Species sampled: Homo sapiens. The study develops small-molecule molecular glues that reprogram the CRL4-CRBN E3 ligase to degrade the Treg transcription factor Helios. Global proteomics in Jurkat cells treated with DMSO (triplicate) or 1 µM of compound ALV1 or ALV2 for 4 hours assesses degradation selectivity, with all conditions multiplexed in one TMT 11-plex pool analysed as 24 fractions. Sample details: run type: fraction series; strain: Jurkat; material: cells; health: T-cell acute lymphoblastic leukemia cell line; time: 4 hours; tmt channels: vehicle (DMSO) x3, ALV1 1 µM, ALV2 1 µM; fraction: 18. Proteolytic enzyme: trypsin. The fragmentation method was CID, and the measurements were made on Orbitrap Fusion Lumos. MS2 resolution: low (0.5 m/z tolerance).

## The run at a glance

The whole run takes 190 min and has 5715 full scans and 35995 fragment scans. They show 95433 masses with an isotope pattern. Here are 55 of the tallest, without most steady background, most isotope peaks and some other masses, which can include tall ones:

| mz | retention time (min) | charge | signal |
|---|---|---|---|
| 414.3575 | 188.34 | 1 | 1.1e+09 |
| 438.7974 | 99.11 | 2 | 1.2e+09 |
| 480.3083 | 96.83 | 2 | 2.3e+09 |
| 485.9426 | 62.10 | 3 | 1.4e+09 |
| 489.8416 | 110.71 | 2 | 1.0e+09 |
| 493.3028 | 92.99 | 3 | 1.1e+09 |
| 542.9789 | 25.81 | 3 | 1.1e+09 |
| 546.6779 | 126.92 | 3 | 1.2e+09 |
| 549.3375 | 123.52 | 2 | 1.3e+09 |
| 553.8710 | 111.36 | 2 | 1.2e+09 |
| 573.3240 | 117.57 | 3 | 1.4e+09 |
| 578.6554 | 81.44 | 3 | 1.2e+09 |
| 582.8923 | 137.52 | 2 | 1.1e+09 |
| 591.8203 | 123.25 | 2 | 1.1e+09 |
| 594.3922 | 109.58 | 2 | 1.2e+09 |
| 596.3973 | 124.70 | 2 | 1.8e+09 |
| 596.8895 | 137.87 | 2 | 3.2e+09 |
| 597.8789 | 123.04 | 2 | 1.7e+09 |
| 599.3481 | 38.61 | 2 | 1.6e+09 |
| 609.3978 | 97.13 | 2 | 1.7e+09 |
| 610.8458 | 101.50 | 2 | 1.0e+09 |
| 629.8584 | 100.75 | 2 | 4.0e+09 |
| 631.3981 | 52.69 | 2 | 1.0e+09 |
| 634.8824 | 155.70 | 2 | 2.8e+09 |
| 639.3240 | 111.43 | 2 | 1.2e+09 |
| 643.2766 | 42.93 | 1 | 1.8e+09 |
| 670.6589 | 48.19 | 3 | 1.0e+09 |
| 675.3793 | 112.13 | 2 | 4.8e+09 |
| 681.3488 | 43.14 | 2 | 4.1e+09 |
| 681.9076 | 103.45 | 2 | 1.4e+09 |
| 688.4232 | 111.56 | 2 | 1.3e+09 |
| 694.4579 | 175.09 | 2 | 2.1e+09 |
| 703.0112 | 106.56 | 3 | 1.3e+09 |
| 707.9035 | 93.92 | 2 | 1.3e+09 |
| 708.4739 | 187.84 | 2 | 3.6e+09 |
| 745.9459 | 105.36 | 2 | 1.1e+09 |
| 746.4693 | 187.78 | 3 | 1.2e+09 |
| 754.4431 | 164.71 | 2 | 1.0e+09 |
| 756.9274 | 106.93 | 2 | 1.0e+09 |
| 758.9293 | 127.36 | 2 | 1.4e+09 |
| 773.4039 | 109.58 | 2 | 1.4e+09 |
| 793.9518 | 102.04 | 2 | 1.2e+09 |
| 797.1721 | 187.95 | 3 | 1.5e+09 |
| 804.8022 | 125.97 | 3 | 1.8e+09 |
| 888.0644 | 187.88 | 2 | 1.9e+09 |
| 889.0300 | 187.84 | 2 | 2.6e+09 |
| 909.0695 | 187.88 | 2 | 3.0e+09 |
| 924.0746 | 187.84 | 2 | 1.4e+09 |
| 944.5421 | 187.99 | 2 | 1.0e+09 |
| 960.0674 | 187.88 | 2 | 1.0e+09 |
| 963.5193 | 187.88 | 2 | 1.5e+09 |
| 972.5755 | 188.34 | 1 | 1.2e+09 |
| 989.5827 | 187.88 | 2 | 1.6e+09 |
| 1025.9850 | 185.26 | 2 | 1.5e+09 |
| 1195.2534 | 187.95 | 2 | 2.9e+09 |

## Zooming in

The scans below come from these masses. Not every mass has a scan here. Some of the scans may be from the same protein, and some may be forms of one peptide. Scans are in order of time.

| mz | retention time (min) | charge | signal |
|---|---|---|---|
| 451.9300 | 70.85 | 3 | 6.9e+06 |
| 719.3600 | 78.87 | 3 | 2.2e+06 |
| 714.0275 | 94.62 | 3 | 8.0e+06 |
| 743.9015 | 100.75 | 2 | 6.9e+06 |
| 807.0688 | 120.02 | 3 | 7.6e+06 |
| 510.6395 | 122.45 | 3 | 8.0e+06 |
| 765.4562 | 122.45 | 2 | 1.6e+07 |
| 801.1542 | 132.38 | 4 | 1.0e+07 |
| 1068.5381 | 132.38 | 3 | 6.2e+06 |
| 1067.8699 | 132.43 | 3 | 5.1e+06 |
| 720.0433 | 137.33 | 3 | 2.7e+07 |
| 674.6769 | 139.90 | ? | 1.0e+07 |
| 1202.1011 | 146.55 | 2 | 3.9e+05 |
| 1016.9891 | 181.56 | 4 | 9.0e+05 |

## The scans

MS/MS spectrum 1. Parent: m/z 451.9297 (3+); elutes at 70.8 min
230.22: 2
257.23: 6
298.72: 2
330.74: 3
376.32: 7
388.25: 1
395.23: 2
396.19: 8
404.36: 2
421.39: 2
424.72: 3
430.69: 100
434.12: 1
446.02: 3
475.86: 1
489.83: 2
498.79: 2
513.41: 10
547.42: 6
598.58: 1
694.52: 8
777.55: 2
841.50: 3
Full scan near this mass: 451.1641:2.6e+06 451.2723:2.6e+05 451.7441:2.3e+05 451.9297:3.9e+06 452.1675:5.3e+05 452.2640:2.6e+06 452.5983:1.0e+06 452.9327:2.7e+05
What each peak is: 376.32: y1+ | 513.41: y2+ | 257.23: y2++ | 330.74: y3++ | 404.36: y4++ | 547.42: b3+ | 694.52: b4+ | 841.50: b5+ | 489.83: b6++ | 396.19: y4-NH3++ | 446.02: p-H2O+++
Suggested sequence: [+229.1629]-AFVFM[+15.9949]HK[+229.1629] (0.98)

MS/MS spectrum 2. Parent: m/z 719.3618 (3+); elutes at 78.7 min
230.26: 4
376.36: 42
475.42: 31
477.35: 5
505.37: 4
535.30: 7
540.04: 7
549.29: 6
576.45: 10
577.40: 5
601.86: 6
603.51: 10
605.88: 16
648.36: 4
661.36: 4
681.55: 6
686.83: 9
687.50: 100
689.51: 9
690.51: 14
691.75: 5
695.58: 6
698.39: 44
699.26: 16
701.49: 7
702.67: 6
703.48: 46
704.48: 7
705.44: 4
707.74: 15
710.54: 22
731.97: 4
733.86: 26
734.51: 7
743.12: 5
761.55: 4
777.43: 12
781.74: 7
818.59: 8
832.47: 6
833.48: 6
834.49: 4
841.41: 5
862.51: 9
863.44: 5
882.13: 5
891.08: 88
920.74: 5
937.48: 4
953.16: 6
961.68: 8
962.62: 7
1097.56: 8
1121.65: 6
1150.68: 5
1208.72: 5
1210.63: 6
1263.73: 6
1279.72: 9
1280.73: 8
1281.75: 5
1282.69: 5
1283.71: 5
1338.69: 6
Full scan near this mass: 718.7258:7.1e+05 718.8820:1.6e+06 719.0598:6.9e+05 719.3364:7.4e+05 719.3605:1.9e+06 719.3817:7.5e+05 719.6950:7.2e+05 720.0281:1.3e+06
What each peak is: 376.36: y1+ | 475.42: y2+ | 603.51: y3+ | 690.51: y4+ | 761.55: y5+ | 818.59: y6+ | 920.74: y14++ | 1097.56: b7+ | 1210.63: b8+ | 605.88: b8++ | 1338.69: b9+ | 698.39: b10++ | 733.86: b11++ | 777.43: b12++ | 841.41: b13++ | 891.08: b14++ | 689.51: b10-H2O++ | 832.47: b13-H2O++
Suggested sequence: [+229.1629]-SEMM[+15.9949]EEDLQGASQVK[+229.1629] (0.80) / [+229.1629]-SEM[+15.9949]MEEDLQGASQVK[+229.1629] (0.20)

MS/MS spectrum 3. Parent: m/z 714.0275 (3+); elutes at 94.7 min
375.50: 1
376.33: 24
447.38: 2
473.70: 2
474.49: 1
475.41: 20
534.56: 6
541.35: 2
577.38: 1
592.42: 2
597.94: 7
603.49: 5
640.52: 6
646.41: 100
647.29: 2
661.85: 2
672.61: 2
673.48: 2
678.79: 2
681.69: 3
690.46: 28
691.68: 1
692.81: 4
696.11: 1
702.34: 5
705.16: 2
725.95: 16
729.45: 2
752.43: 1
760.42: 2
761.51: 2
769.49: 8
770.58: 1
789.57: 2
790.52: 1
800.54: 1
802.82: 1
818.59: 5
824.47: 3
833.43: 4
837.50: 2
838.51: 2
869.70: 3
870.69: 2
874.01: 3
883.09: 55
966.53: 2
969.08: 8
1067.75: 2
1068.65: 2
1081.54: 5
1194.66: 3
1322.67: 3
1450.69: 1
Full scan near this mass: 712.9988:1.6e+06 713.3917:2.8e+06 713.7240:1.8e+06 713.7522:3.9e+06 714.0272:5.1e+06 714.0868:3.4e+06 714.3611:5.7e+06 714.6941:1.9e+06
What each peak is: 376.33: y1+ | 475.41: y2+ | 603.49: y3+ | 818.59: y6+ | 577.38: b3+ | 966.53: b6+ | 1081.54: b7+ | 541.35: b7++ | 1194.66: b8+ | 597.94: b8++ | 1322.67: b9+ | 1450.69: b11+ | 725.95: b11++ | 769.49: b12++ | 833.43: b13++ | 883.09: b14++ | 760.42: b12-H2O++ | 824.47: b13-H2O++ | 874.01: b14-H2O++ | 690.46: y4+ or b10++
Suggested sequence: [+229.1629]-SEMMEEDLQGASQVK[+229.1629] (0.99)

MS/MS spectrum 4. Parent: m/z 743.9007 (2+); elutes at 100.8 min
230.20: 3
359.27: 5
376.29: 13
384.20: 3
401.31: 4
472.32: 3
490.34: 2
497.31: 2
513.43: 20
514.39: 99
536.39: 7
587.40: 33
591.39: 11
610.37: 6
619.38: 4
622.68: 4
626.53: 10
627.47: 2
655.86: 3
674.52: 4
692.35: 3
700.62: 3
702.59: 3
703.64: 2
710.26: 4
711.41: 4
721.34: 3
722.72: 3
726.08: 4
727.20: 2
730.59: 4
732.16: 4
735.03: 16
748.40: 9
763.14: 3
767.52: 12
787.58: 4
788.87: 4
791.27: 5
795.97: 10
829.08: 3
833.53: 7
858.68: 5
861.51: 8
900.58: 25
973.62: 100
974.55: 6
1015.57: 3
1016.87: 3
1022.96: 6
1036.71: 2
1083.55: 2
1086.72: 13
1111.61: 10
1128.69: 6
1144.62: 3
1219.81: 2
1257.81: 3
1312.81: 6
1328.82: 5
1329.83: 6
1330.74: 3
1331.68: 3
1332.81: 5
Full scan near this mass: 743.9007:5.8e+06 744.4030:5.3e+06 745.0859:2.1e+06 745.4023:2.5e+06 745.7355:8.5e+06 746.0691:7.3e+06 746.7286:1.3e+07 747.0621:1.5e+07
What each peak is: 401.31: y3+ | 514.39: y4+ | 900.58: y8+ | 1015.57: y9+ | 1128.69: y10+ | 359.27: b1+ | 472.32: b2+ | 587.40: b3+ | 674.52: b4+ | 787.58: b5+ | 858.68: b6+ | 973.62: b7+ | 1086.72: b8+ | 1312.81: b10+ | 384.20: y3-NH3+ | 497.31: y4-NH3+ | 1111.61: y10-NH3+ | 735.03: p-H2O++ | 974.55: b7+ 13C
Suggested sequence: [+229.1629]-ELDSLADLPER (0.99)

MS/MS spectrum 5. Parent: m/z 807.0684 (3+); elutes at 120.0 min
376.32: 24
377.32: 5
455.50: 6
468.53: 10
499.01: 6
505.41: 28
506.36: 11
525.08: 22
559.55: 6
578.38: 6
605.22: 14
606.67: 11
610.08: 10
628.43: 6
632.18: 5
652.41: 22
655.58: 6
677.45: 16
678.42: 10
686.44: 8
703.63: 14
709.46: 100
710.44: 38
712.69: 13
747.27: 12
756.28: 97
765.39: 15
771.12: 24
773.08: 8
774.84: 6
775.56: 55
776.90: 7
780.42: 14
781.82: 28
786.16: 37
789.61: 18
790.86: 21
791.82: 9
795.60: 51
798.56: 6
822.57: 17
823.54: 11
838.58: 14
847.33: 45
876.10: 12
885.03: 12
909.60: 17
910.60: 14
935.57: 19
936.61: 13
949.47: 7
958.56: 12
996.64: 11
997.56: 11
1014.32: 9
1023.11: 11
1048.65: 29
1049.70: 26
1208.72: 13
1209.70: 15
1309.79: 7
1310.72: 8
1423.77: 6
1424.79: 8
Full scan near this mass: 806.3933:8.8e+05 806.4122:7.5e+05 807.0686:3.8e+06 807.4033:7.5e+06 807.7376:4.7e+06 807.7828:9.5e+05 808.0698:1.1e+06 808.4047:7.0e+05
What each peak is: 376.32: y1+ | 505.41: y2+ | 652.41: y3+ | 709.46: y4+ | 822.57: y5+ | 909.60: y6+ | 455.50: y6++ | 996.64: y7+ | 499.01: y7++ | 606.67: y9++ | 686.44: y10++ | 578.38: b4+ | 677.45: b5+ | 935.57: b7+ | 1048.65: b8+ | 1208.72: b9+ | 605.22: b9++ | 1309.79: b10+ | 655.58: b10++ | 1423.77: b11+ | 712.69: b11++ | 756.28: b12++ | 798.56: y12-H2O++ | 703.63: b11-H2O++ | 847.33: b14-H2O++ | 377.32: y1+ 13C | 506.36: y2+ 13C | 710.44: y4+ 13C | 823.54: y5+ 13C | 936.61: b7+ 13C
Suggested sequence: [+229.1629]-GFGSVEELC[+57.0215]TNSSLGM[+15.9949]EK[+229.1629] (0.99)

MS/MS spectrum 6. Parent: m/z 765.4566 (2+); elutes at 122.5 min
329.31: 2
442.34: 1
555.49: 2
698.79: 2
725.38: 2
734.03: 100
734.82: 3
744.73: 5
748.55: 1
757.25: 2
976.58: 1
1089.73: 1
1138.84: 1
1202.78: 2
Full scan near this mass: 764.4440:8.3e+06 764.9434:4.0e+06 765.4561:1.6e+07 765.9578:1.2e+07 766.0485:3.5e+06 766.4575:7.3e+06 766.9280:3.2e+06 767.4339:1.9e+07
What each peak is: 329.31: b1+ | 442.34: b2+ | 555.49: b3+
Suggested sequence: [+229.1629]-VLLNIGQQM[+15.9949]LR (0.90)

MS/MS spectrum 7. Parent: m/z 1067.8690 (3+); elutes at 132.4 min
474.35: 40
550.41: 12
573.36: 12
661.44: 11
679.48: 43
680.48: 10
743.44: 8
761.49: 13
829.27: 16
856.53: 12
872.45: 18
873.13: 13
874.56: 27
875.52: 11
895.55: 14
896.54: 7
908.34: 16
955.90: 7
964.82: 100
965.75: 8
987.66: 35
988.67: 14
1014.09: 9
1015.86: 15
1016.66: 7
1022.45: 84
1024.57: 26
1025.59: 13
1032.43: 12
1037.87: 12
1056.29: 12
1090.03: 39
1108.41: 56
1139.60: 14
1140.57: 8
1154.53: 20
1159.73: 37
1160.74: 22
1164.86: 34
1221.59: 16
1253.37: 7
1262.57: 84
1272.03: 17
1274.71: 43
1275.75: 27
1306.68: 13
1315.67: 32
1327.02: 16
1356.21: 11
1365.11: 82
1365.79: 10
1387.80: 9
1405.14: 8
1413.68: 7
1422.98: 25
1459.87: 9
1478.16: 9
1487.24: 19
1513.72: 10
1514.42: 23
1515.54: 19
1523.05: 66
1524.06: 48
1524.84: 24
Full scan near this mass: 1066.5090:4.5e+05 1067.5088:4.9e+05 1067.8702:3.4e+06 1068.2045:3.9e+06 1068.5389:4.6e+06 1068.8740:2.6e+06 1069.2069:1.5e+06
What each peak is: 550.41: y3+ | 679.48: y4+ | 895.55: y6+ | 1024.57: y7+ | 1139.60: y8+ | 829.27: y10++ | 872.45: y11++ | 908.34: y12++ | 964.82: y13++ | 1022.45: y14++ | 1108.41: y16++ | 1164.86: y17++ | 1221.59: y18++ | 1272.03: y19++ | 1365.11: y21++ | 474.35: b2+ | 573.36: b3+ | 761.49: b5+ | 874.56: b6+ | 987.66: b7+ | 1159.73: b9+ | 1274.71: b10+ | 1387.80: b11+ | 1032.43: b15++ | 1090.03: b16++ | 1154.53: b17++ | 1262.57: b19++ | 1327.02: b20++ | 661.44: y4-H2O+ | 743.44: b5-H2O+ | 856.53: b6-H2O+ | 1253.37: b19-H2O++ | 680.48: y4+ 13C | 875.52: b6+ 13C | 896.54: y6+ 13C | 988.67: b7+ 13C | 1025.59: y7+ 13C | 1140.57: y8+ 13C | 1160.74: b9+ 13C | 1275.75: b10+ 13C
Suggested sequence: [+229.1629]-EDVSTLIGDDLASC[+57.0215]K[+229.1629]DETDESSK[+229.1629] (0.99)

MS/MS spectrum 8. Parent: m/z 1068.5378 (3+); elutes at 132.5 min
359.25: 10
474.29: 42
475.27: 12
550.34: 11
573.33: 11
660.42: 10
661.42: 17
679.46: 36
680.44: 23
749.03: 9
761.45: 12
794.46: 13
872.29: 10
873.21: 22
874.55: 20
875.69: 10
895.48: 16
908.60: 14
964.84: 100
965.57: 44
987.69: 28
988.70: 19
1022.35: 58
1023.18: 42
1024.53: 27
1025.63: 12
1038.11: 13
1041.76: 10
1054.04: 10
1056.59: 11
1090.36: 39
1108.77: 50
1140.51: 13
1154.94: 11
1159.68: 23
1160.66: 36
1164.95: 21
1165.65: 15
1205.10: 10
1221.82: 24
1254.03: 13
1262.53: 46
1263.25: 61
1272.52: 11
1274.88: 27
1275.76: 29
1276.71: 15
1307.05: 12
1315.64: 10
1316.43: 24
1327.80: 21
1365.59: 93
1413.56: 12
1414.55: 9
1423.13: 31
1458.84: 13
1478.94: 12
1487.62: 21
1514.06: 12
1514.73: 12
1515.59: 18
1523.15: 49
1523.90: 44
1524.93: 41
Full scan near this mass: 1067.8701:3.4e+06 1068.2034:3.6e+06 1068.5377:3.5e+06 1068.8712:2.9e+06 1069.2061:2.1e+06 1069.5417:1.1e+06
What each peak is: 550.34: y3+ | 679.46: y4+ | 794.46: y5+ | 895.48: y6+ | 1024.53: y7+ | 749.03: y9++ | 964.84: y13++ | 1022.35: y14++ | 1164.95: y17++ | 1315.64: y20++ | 359.25: b1+ | 474.29: b2+ | 573.33: b3+ | 660.42: b4+ | 761.45: b5+ | 874.55: b6+ | 987.69: b7+ | 1159.68: b9+ | 1458.84: b12+ | 1262.53: b19++ | 661.42: y4-H2O+ | 1478.94: y9-H2O+ | 475.27: b2+ 13C | 875.69: b6+ 13C | 988.70: b7+ 13C | 1025.63: y7+ 13C
Suggested sequence: [+229.1629]-EDVSTLIGDDLASC[+57.0215]K[+229.1629]DETDESSK[+229.1629] as its M+2 isotope (0.99)

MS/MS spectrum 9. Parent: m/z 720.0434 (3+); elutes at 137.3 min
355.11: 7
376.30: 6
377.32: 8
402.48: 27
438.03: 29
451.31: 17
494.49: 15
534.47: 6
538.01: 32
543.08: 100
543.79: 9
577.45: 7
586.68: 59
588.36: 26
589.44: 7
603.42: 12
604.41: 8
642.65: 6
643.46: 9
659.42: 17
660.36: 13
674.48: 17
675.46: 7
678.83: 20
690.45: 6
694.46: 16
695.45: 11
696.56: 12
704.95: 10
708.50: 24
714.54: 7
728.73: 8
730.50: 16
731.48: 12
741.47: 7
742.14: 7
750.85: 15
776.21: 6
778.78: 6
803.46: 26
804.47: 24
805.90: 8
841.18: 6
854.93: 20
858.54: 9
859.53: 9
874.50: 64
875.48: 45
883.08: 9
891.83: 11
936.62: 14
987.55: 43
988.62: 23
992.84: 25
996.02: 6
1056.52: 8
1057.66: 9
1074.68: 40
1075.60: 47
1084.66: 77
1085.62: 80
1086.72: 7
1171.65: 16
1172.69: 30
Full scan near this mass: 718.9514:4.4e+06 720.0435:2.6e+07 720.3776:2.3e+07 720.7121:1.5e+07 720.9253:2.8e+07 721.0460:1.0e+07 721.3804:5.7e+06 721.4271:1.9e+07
What each peak is: 451.31: y3+ | 588.36: y4+ | 659.42: y5+ | 730.50: y6+ | 858.54: y7+ | 494.49: y8++ | 1084.66: y9+ | 543.08: y9++ | 678.83: y12++ | 891.83: y16++ | 377.32: b1+ | 603.42: b3+ | 674.48: b4+ | 803.46: b5+ | 874.50: b6+ | 1074.68: b8+ | 538.01: b8++ | 992.84: b16++ | 741.47: b12-H2O++ | 586.68: y10++ or b9++ | 987.55: y8+ or b7+ | 1171.65: y10+ or b9+ | 589.44: y4+ 13C | 675.46: b4+ 13C | 875.48: b6+ 13C
Suggested sequence: [+229.1629]-FPEAEALSPEQAAHYLR (0.99)

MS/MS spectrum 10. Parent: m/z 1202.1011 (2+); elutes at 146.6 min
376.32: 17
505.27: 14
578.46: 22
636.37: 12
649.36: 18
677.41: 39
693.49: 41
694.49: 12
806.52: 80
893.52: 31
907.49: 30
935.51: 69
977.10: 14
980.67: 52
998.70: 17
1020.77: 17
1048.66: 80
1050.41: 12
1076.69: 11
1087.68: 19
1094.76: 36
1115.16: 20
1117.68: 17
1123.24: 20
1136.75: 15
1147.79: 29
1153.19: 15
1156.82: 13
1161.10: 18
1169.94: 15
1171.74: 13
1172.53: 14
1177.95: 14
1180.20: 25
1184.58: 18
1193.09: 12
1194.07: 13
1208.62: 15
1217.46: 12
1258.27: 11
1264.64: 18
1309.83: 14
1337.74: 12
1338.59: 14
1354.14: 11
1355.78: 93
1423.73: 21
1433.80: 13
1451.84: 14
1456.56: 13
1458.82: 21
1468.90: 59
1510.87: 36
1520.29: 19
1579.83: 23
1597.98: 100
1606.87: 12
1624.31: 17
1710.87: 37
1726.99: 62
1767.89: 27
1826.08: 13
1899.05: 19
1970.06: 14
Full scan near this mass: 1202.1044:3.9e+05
Compared with scan 5, the neutral mass is about 16.00 Da lighter. The peaks in common include scan 5's b5+, b7+, b8+, b9+, b10+, b11+, y1+ and y2+. Shifted by that mass: scan 5's y3+ to 636.37, y4+ to 693.49, y6+ to 893.52, y7+ to 980.67.
What each peak is: 376.32: y1+ | 505.27: y2+ | 636.37: y3+ | 693.49: y4+ | 893.52: y6+ | 980.67: y7+ | 1094.76: y8+ | 1355.78: y10+ | 1468.90: y11+ | 1597.98: y12+ | 1726.99: y13+ | 1826.08: y14+ | 1970.06: y16+ | 578.46: b4+ | 677.41: b5+ | 935.51: b7+ | 1048.66: b8+ | 1208.62: b9+ | 1309.83: b10+ | 1423.73: b11+ | 1510.87: b12+ | 1710.87: b14+ | 1767.89: b15+ | 1899.05: b16+ | 1076.69: y8-H2O+ | 1337.74: y10-H2O+ | 1451.84: y11-NH3+ | 649.36: a5+ | 907.49: a7+ | 1020.77: a8+ | 806.52: y5+ or b6+ | 1579.83: b13-H2O+ or y12-H2O+ | 1193.09: p-H2O++ | 694.49: y4+ 13C
Suggested sequence: [+229.1629]-GFGSVEELC[+57.0215]TNSSLGMEK[+229.1629] (0.99)

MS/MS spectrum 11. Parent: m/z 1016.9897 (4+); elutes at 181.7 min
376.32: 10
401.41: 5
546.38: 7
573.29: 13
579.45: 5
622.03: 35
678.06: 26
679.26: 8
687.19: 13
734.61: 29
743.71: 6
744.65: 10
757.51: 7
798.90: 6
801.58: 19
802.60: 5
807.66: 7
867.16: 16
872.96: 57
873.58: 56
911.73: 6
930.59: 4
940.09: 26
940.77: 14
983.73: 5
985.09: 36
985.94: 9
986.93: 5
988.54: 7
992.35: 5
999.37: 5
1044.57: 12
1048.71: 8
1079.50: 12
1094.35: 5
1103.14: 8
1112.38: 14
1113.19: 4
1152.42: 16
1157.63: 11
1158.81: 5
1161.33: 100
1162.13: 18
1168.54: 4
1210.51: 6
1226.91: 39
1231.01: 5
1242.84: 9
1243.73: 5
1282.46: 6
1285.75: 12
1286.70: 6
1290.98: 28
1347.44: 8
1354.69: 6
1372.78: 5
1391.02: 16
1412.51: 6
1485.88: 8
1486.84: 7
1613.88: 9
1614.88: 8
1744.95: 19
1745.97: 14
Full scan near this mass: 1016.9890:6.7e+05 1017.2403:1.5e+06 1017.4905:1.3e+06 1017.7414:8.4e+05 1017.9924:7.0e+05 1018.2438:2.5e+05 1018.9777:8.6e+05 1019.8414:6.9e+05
What each peak is: 376.32: y1+ | 546.38: y3+ | 744.65: y5+ | 801.58: y6+ | 401.41: y6++ | 930.59: y7+ | 1242.84: y10+ | 622.03: y10++ | 911.73: y15++ | 940.09: y16++ | 1161.33: y20++ | 1226.91: y21++ | 1290.98: y22++ | 1347.44: y23++ | 1391.02: y24++ | 573.29: b3+ | 757.51: b5+ | 1044.57: b8+ | 1157.63: b9+ | 1285.75: b10+ | 1372.78: b11+ | 687.19: b11++ | 1485.88: b12+ | 1613.88: b13+ | 1744.95: b14+ | 872.96: b14++ | 1094.35: b18++ | 1112.38: y20-H3PO4++ or y19++ | 802.60: y6+ 13C | 1158.81: b9+ 13C | 1243.73: y10+ 13C | 1286.70: b10+ 13C | 1486.84: b12+ 13C | 1614.88: b13+ 13C | 1745.97: b14+ 13C
Suggested sequence: [+229.1629]-EVDPSTGELQSLQMPESEGPS[+79.9663]SLDPSQEGPTGLK[+229.1629] (0.45) / [+229.1629]-EVDPSTGELQSLQMPESEGPSS[+79.9663]LDPSQEGPTGLK[+229.1629] (0.30) / [+229.1629]-EVDPSTGELQSLQMPES[+79.9663]EGPSSLDPSQEGPTGLK[+229.1629] (0.15)

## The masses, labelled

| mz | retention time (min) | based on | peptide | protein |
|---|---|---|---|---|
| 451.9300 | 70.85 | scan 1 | [+229.1629]-AFVFM[+15.9949]HK[+229.1629] | XAB2 |
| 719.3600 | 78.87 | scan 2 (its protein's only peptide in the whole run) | [+229.1629]-SEMM[+15.9949]EEDLQGASQVK[+229.1629] (site uncertain) | CREBBP (rests on one peptide) |
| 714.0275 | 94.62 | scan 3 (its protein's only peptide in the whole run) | [+229.1629]-SEMMEEDLQGASQVK[+229.1629] | CREBBP (rests on one peptide) |
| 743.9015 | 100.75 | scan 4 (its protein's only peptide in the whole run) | [+229.1629]-ELDSLADLPER | ANKRD12 (rests on one peptide) |
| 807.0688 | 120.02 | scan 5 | [+229.1629]-GFGSVEELC[+57.0215]TNSSLGM[+15.9949]EK[+229.1629] | ERCC6L |
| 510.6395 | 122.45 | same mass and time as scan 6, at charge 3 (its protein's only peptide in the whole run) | [+229.1629]-VLLNIGQQM[+15.9949]LR | SLC7A1 (rests on one peptide) |
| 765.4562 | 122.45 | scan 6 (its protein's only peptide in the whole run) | [+229.1629]-VLLNIGQQM[+15.9949]LR | SLC7A1 (rests on one peptide) |
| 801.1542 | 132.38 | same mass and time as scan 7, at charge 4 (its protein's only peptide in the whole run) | [+229.1629]-EDVSTLIGDDLASC[+57.0215]K[+229.1629]DETDESSK[+229.1629] | THUMPD3 (rests on one peptide) |
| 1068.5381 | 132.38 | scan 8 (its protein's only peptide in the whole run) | [+229.1629]-EDVSTLIGDDLASC[+57.0215]K[+229.1629]DETDESSK[+229.1629] as its M+2 isotope | THUMPD3 (rests on one peptide) |
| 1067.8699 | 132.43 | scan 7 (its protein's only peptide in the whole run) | [+229.1629]-EDVSTLIGDDLASC[+57.0215]K[+229.1629]DETDESSK[+229.1629] | THUMPD3 (rests on one peptide) |
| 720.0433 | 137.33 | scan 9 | [+229.1629]-FPEAEALSPEQAAHYLR | ERCC6L |
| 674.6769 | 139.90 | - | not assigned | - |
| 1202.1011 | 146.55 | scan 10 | [+229.1629]-GFGSVEELC[+57.0215]TNSSLGMEK[+229.1629] | ERCC6L |
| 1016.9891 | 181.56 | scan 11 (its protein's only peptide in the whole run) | [+229.1629]-EVDPSTGELQSLQMPESEGPS[+79.9663]SLDPSQEGPTGLK[+229.1629] (site uncertain) | SQSTM1 (rests on one peptide) |

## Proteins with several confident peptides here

- Scans 5, 9 and 10: 2 peptides of DNA excision repair protein ERCC-6-like (ERCC6L, Q2NKX8). These scans cover residues 7-23 and 817-834 of its 1250 residues.